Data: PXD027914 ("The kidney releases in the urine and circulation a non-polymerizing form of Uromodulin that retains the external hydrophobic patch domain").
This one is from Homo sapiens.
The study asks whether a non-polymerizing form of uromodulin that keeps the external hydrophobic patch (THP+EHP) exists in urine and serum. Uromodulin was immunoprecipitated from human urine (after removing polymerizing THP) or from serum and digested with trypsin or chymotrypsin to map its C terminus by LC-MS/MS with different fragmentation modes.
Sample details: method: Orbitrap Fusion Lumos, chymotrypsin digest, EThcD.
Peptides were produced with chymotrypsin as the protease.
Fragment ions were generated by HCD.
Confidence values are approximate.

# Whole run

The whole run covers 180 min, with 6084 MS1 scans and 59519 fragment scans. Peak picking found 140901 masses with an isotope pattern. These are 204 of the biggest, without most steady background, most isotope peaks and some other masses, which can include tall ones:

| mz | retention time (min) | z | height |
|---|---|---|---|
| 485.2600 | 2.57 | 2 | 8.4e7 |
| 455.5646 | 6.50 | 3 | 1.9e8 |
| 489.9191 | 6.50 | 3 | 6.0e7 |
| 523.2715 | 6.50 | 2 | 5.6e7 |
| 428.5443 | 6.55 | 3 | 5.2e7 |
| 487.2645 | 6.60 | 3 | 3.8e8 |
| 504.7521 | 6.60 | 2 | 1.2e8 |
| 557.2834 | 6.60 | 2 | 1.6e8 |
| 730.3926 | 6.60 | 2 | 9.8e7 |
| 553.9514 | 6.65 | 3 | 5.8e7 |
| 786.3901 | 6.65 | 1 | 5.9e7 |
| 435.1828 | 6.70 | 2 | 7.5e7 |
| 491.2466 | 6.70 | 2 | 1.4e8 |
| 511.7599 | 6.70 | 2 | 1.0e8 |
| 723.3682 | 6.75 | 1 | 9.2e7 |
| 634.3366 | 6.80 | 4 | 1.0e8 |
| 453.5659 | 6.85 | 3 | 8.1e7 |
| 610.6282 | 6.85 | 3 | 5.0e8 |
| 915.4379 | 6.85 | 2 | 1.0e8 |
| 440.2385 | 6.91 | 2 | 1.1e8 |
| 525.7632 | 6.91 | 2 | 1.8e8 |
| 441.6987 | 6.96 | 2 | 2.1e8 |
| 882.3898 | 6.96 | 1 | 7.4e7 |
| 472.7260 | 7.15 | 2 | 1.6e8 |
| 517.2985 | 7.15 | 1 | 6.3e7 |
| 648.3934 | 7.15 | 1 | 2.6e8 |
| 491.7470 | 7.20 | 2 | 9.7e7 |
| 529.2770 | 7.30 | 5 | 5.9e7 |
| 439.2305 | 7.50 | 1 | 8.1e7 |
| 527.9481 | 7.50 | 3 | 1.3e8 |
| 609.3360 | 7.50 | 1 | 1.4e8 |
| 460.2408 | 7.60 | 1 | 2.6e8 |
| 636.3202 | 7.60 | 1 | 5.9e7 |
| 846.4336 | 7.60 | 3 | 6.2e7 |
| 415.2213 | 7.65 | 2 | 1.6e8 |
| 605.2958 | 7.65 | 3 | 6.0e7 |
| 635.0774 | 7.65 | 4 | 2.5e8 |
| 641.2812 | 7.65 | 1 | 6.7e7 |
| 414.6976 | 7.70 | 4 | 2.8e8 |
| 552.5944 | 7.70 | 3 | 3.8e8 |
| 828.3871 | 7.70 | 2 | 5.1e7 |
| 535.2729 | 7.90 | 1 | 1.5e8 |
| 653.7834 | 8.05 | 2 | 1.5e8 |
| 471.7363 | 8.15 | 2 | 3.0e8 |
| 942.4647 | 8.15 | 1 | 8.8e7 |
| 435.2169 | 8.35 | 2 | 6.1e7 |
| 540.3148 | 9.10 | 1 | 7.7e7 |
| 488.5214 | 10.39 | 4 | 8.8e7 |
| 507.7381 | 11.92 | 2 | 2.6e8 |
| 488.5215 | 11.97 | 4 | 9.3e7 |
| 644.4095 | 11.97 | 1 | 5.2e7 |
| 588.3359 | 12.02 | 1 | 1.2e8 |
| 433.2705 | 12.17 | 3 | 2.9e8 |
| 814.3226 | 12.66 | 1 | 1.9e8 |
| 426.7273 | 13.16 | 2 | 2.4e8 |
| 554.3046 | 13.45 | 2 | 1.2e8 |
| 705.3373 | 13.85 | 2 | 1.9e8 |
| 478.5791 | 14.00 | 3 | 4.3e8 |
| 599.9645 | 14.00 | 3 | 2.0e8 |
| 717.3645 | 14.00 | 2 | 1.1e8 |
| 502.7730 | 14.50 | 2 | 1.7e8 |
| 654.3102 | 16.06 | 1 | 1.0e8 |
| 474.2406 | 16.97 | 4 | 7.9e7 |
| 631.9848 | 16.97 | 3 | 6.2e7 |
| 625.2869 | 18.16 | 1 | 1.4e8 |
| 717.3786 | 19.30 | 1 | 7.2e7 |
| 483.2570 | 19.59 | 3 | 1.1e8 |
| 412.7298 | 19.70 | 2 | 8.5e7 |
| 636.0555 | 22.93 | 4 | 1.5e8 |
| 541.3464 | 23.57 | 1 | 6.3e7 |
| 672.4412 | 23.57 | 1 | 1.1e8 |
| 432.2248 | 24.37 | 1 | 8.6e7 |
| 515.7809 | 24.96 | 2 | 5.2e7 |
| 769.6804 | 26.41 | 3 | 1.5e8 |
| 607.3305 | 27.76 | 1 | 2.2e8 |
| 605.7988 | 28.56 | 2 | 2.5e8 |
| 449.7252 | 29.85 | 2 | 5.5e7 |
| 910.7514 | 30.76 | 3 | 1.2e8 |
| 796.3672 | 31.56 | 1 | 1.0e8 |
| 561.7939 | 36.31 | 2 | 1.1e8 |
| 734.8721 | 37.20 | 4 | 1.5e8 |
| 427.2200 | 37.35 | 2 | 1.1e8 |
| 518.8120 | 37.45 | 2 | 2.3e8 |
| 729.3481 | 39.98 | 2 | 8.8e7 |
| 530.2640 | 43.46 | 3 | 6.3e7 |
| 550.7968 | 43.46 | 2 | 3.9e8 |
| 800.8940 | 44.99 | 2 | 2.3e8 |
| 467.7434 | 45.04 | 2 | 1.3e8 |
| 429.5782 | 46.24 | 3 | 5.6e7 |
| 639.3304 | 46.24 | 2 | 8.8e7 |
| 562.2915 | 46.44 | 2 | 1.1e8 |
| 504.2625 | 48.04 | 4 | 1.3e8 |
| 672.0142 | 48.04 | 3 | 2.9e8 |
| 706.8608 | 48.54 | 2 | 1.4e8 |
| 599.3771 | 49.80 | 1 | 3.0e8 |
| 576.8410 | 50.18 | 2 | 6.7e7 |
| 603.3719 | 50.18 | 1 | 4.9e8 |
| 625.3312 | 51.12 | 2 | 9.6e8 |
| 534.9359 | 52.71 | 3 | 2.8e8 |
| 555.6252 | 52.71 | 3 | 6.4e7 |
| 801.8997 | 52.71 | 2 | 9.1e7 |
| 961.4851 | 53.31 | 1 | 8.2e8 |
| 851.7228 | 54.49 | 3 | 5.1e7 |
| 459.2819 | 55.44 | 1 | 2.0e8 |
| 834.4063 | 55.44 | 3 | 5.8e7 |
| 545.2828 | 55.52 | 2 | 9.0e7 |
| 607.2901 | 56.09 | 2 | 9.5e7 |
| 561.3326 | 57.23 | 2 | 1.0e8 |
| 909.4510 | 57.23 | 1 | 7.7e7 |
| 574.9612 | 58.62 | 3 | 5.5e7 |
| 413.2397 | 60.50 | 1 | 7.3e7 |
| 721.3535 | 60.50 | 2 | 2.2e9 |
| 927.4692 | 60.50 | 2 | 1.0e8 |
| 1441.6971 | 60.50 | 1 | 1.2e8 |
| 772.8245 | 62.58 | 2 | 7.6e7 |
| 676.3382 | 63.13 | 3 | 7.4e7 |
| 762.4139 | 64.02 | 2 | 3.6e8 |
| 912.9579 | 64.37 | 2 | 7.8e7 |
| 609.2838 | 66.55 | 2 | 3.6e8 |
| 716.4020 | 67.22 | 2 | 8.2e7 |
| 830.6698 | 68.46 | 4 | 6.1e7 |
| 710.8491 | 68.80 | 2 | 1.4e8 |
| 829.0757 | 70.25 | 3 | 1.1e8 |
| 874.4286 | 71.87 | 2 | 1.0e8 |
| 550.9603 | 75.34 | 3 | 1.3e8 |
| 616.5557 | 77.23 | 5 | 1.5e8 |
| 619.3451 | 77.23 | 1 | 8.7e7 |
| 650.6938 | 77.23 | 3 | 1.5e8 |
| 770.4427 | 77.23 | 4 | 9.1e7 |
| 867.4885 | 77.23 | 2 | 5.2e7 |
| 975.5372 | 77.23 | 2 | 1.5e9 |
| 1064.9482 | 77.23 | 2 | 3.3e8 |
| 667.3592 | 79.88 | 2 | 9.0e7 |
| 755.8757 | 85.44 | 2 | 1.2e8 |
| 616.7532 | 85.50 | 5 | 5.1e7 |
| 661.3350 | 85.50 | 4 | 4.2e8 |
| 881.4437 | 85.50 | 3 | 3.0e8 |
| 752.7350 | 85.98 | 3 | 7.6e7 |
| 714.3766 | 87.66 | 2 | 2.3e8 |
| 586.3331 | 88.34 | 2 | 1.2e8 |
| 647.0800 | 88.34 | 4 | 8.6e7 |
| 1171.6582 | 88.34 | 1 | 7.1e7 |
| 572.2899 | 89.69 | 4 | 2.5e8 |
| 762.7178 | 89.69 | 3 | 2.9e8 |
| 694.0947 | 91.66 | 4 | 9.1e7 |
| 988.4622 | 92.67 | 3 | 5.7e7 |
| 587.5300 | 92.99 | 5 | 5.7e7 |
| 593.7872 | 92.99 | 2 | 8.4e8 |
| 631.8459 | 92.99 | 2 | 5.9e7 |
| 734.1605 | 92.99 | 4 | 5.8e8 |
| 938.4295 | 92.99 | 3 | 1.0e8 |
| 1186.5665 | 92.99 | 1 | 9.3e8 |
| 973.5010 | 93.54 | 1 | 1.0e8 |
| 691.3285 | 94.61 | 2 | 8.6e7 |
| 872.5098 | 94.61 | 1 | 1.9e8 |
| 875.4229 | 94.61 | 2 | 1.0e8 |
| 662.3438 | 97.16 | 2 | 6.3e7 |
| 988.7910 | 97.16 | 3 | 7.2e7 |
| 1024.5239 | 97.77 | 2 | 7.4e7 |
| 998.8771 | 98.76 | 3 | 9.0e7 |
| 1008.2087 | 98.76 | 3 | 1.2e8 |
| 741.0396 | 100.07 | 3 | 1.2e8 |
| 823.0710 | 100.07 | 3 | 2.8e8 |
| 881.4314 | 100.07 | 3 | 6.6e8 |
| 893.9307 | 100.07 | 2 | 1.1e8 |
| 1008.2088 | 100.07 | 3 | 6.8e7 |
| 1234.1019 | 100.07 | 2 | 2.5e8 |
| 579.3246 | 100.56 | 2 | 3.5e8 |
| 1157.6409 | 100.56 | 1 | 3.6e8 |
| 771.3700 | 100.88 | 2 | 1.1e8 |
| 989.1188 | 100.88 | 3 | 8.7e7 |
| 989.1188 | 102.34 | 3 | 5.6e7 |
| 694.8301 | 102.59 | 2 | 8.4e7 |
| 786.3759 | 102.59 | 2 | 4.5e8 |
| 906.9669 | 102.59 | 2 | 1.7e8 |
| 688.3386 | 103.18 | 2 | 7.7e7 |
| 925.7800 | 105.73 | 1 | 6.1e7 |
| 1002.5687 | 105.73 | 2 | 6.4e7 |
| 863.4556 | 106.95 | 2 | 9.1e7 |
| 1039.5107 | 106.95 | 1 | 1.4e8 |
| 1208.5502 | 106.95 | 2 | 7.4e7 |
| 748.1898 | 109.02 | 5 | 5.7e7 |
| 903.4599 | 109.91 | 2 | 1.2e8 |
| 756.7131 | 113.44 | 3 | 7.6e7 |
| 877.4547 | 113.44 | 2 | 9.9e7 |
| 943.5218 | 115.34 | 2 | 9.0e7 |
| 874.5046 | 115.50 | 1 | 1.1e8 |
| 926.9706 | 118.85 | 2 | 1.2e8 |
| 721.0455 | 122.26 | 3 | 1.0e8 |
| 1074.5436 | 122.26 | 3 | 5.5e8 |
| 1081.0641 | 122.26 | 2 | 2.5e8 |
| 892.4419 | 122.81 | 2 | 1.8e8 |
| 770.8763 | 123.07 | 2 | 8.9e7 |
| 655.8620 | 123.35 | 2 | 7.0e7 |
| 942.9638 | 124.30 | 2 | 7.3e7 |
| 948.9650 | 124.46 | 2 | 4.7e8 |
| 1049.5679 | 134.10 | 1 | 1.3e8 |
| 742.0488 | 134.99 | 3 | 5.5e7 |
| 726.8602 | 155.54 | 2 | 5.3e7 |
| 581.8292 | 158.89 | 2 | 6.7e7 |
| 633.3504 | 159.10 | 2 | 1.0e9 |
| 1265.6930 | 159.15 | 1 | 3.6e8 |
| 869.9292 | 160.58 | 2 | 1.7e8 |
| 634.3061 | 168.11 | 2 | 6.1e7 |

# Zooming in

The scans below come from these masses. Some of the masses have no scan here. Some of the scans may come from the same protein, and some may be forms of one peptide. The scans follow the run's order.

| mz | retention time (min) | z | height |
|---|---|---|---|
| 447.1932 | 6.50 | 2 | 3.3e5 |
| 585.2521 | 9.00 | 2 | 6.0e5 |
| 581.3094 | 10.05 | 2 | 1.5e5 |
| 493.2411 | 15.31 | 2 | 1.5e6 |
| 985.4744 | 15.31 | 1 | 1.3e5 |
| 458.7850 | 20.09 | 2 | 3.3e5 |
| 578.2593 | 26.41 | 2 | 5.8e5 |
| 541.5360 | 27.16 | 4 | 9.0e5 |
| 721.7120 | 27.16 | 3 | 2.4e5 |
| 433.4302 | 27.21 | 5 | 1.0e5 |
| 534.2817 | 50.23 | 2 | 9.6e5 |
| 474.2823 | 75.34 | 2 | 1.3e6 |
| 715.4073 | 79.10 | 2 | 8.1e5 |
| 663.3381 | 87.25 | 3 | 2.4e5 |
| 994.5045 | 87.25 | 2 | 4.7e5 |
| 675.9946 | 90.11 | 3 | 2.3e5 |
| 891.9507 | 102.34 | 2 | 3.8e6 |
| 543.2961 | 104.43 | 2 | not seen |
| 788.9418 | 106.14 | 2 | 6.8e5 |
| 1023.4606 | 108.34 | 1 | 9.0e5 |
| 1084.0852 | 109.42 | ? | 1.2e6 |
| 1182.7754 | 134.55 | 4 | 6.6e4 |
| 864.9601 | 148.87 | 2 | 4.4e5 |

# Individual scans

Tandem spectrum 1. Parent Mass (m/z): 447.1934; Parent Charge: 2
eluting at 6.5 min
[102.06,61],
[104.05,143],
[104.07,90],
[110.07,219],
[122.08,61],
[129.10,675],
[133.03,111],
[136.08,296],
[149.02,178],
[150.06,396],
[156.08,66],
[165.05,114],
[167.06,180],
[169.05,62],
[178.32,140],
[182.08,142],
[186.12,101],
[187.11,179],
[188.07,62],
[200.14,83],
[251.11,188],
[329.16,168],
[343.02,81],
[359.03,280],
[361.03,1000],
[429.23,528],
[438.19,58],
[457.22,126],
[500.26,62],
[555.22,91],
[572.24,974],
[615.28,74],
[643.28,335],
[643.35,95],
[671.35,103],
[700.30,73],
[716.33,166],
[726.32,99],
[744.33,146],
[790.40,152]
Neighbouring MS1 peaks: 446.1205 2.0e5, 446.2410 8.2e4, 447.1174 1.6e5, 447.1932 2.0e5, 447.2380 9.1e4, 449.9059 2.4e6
Annotated peaks:
y1 +M: 150.06
y2 +T: 251.11
b3 +RGD: 329.16
b4 +Q: 457.22
b5 +D: 572.24
b6 +A: 643.28
b7 +T: 744.33
b5-NH3: 555.22
b7-H2O: 726.32
a6: 615.28
a7: 716.33
p-H2O(2+): 438.19
imm M: 104.05
Candidate sequences:
1. RGDQDATM (99%)

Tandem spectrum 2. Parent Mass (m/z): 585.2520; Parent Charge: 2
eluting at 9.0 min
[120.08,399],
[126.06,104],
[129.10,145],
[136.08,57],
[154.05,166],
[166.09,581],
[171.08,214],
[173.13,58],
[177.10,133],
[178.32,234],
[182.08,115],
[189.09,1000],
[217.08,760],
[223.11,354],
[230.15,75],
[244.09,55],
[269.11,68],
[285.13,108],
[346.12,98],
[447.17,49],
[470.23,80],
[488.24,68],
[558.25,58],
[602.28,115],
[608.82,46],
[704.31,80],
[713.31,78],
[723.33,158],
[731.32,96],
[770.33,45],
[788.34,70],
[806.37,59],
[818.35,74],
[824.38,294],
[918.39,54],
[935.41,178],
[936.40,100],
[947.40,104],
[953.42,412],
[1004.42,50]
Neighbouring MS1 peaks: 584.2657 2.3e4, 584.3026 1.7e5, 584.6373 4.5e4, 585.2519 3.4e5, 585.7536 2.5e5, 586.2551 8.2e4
Annotated peaks:
y1 +F: 166.09
y2 +G: 223.11
y6: 723.33
y7 +T: 824.38
y8 +E: 953.42
b2 +SE: 217.08
b3 +E: 346.12
b4 +T: 447.17
b6 +KE: 704.31
b7 +N: 818.35
b8 +E: 947.40
b9 +G: 1004.42
y7-H2O: 806.37
y8-H2O: 935.41
y8-NH3: 936.40
a2: 189.09
int. TK: 230.15
int. EN: 244.09
int. EETK: 488.24
imm F: 120.08
Candidate sequences:
1. SEETKENEGF (99%)

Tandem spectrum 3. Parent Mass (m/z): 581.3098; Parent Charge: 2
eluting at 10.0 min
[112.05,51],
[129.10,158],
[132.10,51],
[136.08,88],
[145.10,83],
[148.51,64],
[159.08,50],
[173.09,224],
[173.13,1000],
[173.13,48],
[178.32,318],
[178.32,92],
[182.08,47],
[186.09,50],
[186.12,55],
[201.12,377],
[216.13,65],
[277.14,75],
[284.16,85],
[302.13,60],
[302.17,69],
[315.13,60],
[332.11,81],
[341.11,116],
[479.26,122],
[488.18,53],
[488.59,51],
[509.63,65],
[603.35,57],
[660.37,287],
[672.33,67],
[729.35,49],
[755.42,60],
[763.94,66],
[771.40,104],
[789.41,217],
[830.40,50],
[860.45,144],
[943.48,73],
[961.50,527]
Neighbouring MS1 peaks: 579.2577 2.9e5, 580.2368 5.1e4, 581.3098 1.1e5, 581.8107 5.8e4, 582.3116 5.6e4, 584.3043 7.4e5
Annotated peaks:
y1 +L: 132.10
y6: 603.35
y7 +G: 660.37
y8 +E: 789.41
y9 +A: 860.45
y10 +T: 961.50
b2 +TV: 201.12
b3 +T: 302.17
y8-H2O: 771.40
y10-H2O: 943.48
b3-H2O: 284.16
a2: 173.13
int. TA-CO: 145.10
int. GT: 159.08
int. TA: 173.09
int. GQ: 186.09
int. GK: 186.12
int. TAE: 302.13
Candidate sequences:
1. TVTAEGKGQGTL (99%)

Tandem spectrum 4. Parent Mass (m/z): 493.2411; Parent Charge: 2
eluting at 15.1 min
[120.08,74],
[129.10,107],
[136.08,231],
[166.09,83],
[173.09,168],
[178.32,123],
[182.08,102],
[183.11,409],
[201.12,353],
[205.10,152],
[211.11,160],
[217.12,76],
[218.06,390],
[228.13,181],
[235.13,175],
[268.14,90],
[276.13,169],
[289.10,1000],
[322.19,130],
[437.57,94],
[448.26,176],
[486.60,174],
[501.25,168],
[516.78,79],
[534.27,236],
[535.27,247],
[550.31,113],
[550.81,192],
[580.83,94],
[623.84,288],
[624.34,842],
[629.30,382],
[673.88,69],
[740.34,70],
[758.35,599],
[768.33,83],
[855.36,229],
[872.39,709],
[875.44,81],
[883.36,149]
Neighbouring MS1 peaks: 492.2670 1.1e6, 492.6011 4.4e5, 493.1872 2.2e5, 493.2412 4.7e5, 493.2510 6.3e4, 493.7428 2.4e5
Annotated peaks:
y1 +Y: 182.08
y3 +RY: 501.25
y4 +Q: 629.30
y5 +E: 758.35
y6 +N: 872.39
b2 +LN: 228.13
y5-H2O: 740.34
y6-NH3: 855.36
b2-NH3: 211.11
imm Y: 136.08
Candidate sequences:
1. LNEQRYY (99%)

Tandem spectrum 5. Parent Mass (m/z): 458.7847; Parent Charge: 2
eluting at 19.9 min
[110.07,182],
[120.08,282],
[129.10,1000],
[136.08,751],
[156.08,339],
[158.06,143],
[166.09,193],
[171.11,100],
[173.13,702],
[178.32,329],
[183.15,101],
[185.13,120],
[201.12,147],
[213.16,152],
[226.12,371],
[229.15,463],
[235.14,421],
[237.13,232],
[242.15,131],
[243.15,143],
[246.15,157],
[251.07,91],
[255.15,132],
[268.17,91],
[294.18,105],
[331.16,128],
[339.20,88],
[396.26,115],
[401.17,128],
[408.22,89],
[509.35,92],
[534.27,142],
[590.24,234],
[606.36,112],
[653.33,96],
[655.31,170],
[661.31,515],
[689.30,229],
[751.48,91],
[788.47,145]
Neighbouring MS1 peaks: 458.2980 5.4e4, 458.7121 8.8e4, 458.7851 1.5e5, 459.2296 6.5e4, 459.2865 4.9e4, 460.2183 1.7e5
Annotated peaks:
y1 +F: 166.09
y2 +K: 294.18
y3 +N: 408.22
y7: 788.47
b4: 396.26
b5 +L: 509.35
b7 +NK: 751.48
b6-NH3: 606.36
imm F: 120.08
Candidate sequences:
1. KGPLLNKF (90%)

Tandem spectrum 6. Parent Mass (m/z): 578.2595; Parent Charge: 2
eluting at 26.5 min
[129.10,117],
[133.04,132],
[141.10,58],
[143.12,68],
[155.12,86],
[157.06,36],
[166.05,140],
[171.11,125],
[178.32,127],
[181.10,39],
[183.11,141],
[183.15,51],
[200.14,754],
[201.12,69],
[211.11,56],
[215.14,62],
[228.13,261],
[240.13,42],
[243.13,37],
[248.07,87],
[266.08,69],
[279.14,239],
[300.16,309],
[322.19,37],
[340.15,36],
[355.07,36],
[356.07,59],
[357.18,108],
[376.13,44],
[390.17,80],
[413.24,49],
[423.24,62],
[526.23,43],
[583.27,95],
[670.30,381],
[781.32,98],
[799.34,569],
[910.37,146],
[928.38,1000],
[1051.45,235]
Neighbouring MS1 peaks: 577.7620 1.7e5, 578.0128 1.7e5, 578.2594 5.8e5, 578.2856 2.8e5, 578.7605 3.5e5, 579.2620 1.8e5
Annotated peaks:
y2 +RF: 322.19
y3 +T: 423.24
y4 +C[Carbamidomethyl]: 583.27
y5 +S: 670.30
y6 +E: 799.34
y7 +E: 928.38
b2 +NL: 228.13
b3 +E: 357.18
y6-H2O: 781.32
y7-H2O: 910.37
b2-NH3: 211.11
b3-NH3: 340.15
a2: 200.14
int. LE-CO: 215.14
int. LE: 243.13
int. SC[Carbamidomethyl]: 248.07
imm C(cam): 133.04
Candidate sequences:
1. NLEESC[Carbamidomethyl]TRF (99%)

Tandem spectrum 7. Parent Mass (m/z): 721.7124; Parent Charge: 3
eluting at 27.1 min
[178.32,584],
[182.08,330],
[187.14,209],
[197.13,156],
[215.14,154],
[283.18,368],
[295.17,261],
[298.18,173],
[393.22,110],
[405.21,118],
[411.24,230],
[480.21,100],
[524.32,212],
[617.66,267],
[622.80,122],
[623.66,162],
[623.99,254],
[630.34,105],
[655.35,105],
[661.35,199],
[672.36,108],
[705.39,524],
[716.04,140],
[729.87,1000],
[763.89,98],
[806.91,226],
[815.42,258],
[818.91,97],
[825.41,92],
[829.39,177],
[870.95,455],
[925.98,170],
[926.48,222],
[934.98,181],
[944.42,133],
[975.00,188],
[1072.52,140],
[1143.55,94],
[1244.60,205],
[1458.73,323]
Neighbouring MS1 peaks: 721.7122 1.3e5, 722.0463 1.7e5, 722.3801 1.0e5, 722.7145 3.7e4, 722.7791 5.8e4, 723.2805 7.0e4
Annotated peaks:
y1 +Y: 182.08
y2 +L: 295.17
y6: 705.39
y16(2+): 975.00
b2 +LT: 215.14
b6: 630.34
b11(2+): 672.36
b12 +D: 1458.73
b12(2+): 729.87
b14(2+) +PG: 806.91
b15(2+) +K: 870.95
b16(2+) +Q: 934.98
y3-H2O: 405.21
b2-H2O: 197.13
b3-H2O: 298.18
b16-H2O(2+): 925.98
b16-NH3(2+): 926.48
a2: 187.14
p-NH3(3+): 716.04
int. PGK: 283.18
int. PGKQ: 411.24
int. PGKQL: 524.32
Candidate sequences:
1. LTTAKDKNRWEDPGKQLY (90%)

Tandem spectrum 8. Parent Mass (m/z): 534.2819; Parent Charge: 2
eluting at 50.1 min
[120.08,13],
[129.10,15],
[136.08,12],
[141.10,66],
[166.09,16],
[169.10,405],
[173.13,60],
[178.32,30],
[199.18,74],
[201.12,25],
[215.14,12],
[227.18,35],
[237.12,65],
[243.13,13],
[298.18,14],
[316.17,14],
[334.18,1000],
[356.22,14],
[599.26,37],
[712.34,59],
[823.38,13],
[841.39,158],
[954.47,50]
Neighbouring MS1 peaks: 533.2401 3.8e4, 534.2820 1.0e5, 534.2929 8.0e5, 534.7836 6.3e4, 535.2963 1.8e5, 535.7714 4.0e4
Annotated peaks:
y4: 599.26
y5 +I: 712.34
y6 +E: 841.39
y7 +L: 954.47
b2 +IL: 227.18
b3 +E: 356.22
y6-H2O: 823.38
a2: 199.18
imm Y: 136.08
Candidate sequences:
1. ILEIC[Carbamidomethyl]TRY (95%)

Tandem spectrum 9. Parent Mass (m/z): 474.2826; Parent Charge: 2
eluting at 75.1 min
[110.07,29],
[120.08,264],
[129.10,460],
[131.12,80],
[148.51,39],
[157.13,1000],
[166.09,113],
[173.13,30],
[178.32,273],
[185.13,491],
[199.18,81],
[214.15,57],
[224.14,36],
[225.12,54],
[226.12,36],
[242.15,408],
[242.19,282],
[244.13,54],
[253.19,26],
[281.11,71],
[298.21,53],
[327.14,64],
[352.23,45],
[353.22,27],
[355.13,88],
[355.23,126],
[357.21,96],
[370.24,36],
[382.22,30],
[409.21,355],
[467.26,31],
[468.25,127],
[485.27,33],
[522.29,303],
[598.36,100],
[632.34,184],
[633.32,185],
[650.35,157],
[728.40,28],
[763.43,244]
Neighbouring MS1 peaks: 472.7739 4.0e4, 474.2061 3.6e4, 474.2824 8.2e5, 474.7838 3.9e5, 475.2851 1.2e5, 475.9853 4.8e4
Annotated peaks:
y1 +F: 166.09
y2 +D: 281.11
y3 +K: 409.21
y4 +L: 522.29
y5 +Q: 650.35
y6 +L: 763.43
y6(2+): 382.22
b2 +AL: 185.13
b3 +L: 298.21
y5-H2O: 632.34
y5-NH3: 633.32
a2: 157.13
int. LQ-CO: 214.15
int. LQ: 242.15
int. LK: 242.19
int. KD: 244.13
int. LLQ: 355.23
int. LKD: 357.21
int. QLK: 370.24
int. QLKD: 485.27
imm F: 120.08
Candidate sequences:
1. ALLQLKDF (99%)

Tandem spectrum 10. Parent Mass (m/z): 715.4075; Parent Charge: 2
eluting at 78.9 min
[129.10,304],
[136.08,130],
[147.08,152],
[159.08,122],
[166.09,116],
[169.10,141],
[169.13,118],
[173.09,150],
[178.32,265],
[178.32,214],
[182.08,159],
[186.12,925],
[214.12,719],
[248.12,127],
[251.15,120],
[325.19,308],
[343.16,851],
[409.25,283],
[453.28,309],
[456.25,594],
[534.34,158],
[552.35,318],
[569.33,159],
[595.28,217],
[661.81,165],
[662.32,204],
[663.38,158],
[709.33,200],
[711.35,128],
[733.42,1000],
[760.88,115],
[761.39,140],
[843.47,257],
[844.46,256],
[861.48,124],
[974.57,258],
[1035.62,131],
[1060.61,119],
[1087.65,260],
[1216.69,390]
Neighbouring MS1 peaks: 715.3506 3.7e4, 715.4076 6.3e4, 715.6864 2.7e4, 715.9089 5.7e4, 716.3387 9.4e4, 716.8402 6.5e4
Annotated peaks:
y1 +Y: 182.08
y3 +KV: 409.25
y7: 733.42
y8 +Q: 861.48
y9 +I: 974.57
y10 +L: 1087.65
y11 +E: 1216.69
b2 +NV: 214.12
b3 +E: 343.16
b4 +L: 456.25
b5 +I: 569.33
y8-NH3: 844.46
a2: 186.12
int. PGAV: 325.19
int. PGAVK: 453.28
int. PGAVKV: 552.35
imm Y: 136.08
Candidate sequences:
1. NVELIQPGAVKVY (99%)

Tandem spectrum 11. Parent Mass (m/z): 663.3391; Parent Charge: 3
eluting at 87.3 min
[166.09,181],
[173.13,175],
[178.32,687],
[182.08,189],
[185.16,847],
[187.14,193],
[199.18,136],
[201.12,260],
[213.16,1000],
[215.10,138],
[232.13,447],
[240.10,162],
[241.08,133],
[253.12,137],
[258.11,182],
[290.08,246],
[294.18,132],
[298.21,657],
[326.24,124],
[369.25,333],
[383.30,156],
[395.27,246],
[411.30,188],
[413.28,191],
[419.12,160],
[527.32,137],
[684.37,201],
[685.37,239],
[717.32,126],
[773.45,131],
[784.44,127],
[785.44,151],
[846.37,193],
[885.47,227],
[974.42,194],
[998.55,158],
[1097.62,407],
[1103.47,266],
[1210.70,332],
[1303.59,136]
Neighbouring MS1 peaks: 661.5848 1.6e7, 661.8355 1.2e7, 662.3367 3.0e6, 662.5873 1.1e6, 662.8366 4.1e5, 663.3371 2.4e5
Annotated peaks:
y2 +VN: 232.13
b2 +VL: 213.16
b3 +I: 326.24
b4 +S: 413.28
b10: 1097.62
b11 +I: 1210.70
y2-NH3: 215.10
b4-H2O: 395.27
a2: 185.16
int. C[Carbamidomethyl]EE: 419.12
Candidate sequences:
1. VLISLQEAKDIC[Carbamidomethyl]EEQVN (90%)

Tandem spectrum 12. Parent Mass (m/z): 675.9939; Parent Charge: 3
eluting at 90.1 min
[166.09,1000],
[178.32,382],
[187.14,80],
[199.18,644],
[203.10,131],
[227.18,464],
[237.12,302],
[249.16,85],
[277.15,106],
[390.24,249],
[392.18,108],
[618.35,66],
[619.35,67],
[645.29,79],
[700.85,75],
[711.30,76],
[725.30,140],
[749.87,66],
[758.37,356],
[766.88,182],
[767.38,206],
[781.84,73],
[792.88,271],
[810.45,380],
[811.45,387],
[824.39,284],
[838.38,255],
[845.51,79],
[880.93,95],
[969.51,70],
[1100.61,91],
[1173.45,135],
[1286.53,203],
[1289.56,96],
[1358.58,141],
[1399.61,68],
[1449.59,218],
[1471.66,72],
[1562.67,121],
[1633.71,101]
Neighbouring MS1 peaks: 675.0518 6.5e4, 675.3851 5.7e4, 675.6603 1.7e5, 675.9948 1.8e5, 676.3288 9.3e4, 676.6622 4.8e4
Annotated peaks:
y1 +F: 166.09
y2 +A: 237.12
b2 +II: 227.18
b3 +Y: 390.24
b5 +LD: 618.35
b7 +KV: 845.51
b12(2+): 700.85
b13(2+) +D: 758.37
b14(2+) +C[Carbamidomethyl]: 838.38
a2: 199.18
int. IY-CO: 249.16
int. IY: 277.15
int. YLD: 392.18
Candidate sequences:
1. IIYLDKVSHSEDDC[Carbamidomethyl]LAF selected as M+1 (99%)

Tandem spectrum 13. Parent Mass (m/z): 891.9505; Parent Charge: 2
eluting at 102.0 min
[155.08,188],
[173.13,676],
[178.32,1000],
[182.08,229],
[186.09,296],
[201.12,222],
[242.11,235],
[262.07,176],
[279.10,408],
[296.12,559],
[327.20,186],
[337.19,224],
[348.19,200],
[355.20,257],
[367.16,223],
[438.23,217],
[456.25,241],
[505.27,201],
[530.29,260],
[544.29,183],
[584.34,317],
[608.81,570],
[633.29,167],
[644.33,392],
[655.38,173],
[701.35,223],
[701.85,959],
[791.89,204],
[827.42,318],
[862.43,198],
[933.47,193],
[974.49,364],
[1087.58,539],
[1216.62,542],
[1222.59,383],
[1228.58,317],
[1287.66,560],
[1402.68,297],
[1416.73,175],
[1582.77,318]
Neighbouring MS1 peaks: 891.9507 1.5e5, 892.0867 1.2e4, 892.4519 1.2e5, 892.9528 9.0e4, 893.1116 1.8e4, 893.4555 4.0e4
Annotated peaks:
y1 +Y: 182.08
y2 +N: 296.12
y3 +A: 367.16
y11: 1228.58
y15: 1582.77
y15(2+): 791.89
b2 +SL: 201.12
b4 +PG: 355.20
b14: 1416.73
y2-NH3: 279.10
b4-H2O: 337.19
b11-H2O(2+): 505.27
a2: 173.13
a4: 327.20
int. PGS: 242.11
int. PGSIT: 456.25
int. PGSITK: 584.34
Candidate sequences:
1. SLPGSITKAGDFLEANY (90%)

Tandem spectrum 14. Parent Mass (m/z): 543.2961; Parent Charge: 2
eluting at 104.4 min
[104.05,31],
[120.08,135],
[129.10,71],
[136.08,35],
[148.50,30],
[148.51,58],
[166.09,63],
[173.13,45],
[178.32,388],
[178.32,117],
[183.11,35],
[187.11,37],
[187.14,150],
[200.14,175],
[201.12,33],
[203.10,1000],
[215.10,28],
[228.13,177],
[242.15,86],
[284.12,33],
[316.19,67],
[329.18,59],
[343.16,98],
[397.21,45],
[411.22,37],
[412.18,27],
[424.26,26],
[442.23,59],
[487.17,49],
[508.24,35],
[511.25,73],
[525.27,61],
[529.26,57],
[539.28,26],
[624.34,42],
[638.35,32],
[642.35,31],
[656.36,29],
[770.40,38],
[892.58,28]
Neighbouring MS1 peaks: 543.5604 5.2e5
Annotated peaks:
y2 +PS: 203.10
y3 +L: 316.19
b2 +NL: 228.13
b3 +D: 343.16
b4 +V: 442.23
b5 +S: 529.26
b6 +I: 642.35
b7 +Q: 770.40
b5-H2O: 511.25
b6-H2O: 624.34
a2: 200.14
int. SI-CO: 173.13
int. SI-H2O: 183.11
int. VS: 187.11
int. SI: 201.12
int. DV: 215.10
int. IQ: 242.15
int. SIQ: 329.18
Candidate sequences:
1. NLDVSIQLPS (50%)
2. NLDVSLQLPS (50%)

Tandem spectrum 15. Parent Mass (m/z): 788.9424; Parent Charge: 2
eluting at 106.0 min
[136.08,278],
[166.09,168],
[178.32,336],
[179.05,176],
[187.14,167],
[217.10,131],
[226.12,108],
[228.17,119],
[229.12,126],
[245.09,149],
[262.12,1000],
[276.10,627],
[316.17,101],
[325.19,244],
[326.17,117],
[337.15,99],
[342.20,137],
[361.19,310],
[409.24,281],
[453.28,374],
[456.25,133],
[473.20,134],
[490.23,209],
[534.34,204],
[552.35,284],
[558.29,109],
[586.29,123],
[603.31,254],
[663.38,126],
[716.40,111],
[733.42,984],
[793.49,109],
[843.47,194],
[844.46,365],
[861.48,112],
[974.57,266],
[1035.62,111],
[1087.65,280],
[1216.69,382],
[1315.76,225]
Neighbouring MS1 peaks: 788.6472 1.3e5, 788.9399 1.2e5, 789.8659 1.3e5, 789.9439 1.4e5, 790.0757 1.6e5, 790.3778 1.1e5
Relative to scan 10, this peptide measures about 147.07 Da heavier. Shared peaks include that scan's y3, y7, y8, y9, y10 and y11. Shifted by that mass: that scan's b2 to 361.19 (b3 here), b3 to 490.23 (b4 here), b4 to 603.31 (b5 here), b5 to 716.40 (b6 here).
Annotated peaks:
y3 +KVY: 409.24
y7: 733.42
y8 +Q: 861.48
y9 +I: 974.57
y10 +L: 1087.65
y11 +E: 1216.69
y12 +V: 1315.76
b2 +FN: 262.12
b3 +V: 361.19
b4 +E: 490.23
b5 +L: 603.31
b6 +I: 716.40
b7 +Q: 844.46
b2-NH3: 245.09
b4-NH3: 473.20
b5-NH3: 586.29
int. QP: 226.12
int. VK: 228.17
int. VE: 229.12
int. PGAV: 325.19
int. VEL: 342.20
int. PGAVK: 453.28
int. NVEL: 456.25
int. PGAVKV: 552.35
imm Y: 136.08
Candidate sequences:
1. FNVELIQPGAVKVY (99%)

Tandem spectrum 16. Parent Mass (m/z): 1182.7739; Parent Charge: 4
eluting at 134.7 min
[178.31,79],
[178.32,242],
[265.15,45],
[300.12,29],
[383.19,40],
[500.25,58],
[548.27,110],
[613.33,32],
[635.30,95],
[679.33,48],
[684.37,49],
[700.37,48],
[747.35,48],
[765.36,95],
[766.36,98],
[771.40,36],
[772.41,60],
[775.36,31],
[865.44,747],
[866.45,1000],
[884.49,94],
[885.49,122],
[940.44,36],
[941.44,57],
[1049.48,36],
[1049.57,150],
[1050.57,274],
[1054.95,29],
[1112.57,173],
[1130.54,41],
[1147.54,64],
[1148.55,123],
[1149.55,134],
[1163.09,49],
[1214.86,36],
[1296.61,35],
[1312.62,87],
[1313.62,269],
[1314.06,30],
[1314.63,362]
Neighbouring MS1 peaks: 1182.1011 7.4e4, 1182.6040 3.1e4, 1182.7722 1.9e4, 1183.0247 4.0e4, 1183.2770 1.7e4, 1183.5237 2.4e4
Annotated peaks:
y2 +VF: 265.15
y8-H2O: 941.44
Candidate sequences:
1. IIGKDTWVEHWPEEDEC[Carbamidomethyl]QDEENQKQC[Carbamidomethyl]QDLGAFTESMVVF selected as M+1 (60%)
2. none of these (40%)

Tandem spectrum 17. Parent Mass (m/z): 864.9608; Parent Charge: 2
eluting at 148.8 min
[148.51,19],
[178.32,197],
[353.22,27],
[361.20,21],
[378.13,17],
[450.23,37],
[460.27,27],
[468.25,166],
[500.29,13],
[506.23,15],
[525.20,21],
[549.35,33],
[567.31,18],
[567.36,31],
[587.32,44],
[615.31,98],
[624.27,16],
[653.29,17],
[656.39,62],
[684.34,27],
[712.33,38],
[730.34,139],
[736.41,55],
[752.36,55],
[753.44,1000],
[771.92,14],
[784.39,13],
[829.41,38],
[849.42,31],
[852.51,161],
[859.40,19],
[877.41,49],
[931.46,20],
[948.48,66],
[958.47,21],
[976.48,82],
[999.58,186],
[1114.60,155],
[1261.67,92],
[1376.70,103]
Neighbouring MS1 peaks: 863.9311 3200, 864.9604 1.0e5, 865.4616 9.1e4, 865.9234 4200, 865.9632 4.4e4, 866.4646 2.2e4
Annotated peaks:
y2 +RW: 361.20
y3 +V: 460.27
y5 +PV: 656.39
y6 +P: 753.44
y7 +V: 852.51
y8 +F: 999.58
y9 +D: 1114.60
y10 +F: 1261.67
y11 +D: 1376.70
b3 +[Gln->pyro-Glu]-QLK: 353.22
b4 +D: 468.25
b5 +F: 615.31
b6 +D: 730.34
b7 +F: 877.41
b8 +V: 976.48
y6-NH3: 736.41
b4-H2O: 450.23
b6-H2O: 712.33
b7-H2O: 859.40
b8-H2O: 958.47
a5: 587.32
a7: 849.42
a8: 948.48
int. DFD: 378.13
int. KDFD: 506.23
int. DFDF: 525.20
int. PPVVR: 549.35
Candidate sequences:
1. [Gln->pyro-Glu]-QLKDFDFVPPVVRW (99%)

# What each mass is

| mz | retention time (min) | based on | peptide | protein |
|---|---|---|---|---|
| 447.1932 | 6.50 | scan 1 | RGDQDATM | C3 |
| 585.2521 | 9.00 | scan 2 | SEETKENEGF | C3 |
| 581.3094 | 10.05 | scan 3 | TVTAEGKGQGTL | C3 |
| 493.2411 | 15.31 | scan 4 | LNEQRYY | C3 |
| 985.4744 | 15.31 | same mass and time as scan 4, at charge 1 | LNEQRYY | C3 |
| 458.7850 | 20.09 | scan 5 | KGPLLNKF | C3 |
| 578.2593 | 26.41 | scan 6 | NLEESC[Carbamidomethyl]TRF | C3 |
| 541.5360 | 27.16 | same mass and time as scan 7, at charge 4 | LTTAKDKNRWEDPGKQLY | C3 |
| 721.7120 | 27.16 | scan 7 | LTTAKDKNRWEDPGKQLY | C3 |
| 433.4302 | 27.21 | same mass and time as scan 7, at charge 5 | LTTAKDKNRWEDPGKQLY | C3 |
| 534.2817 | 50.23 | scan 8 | ILEIC[Carbamidomethyl]TRY | C3 |
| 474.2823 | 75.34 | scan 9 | ALLQLKDF | C3 |
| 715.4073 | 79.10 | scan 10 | NVELIQPGAVKVY | C3 |
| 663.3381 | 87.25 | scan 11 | VLISLQEAKDIC[Carbamidomethyl]EEQVN | C3 |
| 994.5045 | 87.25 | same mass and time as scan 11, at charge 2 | VLISLQEAKDIC[Carbamidomethyl]EEQVN | C3 |
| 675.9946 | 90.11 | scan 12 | IIYLDKVSHSEDDC[Carbamidomethyl]LAF selected as M+1 | C3 |
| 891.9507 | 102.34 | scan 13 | SLPGSITKAGDFLEANY | C3 |
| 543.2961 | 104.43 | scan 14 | NLDVSIQLPS (I or L uncertain) | C3 |
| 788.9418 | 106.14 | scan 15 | FNVELIQPGAVKVY | C3 |
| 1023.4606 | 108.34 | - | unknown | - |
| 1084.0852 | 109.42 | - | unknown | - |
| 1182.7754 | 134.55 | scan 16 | IIGKDTWVEHWPEEDEC[Carbamidomethyl]QDEENQKQC[Carbamidomethyl]QDLGAFTESMVVF selected as M+1 (uncertain) | C3, if the peptide is right |
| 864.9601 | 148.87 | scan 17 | [Gln->pyro-Glu]-QLKDFDFVPPVVRW | C3 |

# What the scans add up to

- Scans 1, 2, 3, 4, 5, 6, 7, 8, 9, 10, 11, 12, 13, 14, 15 and 17: 16 peptides of Complement C3 (C3, P01024). These scans cover residues 1147-1180, 1203-1228, 1239-1262, 1293-1302, 1321-1342, 1385-1400, 1445-1461, 1467-1480 and 1484-1492 of its 1663 residues. Scan 16 may belong here too.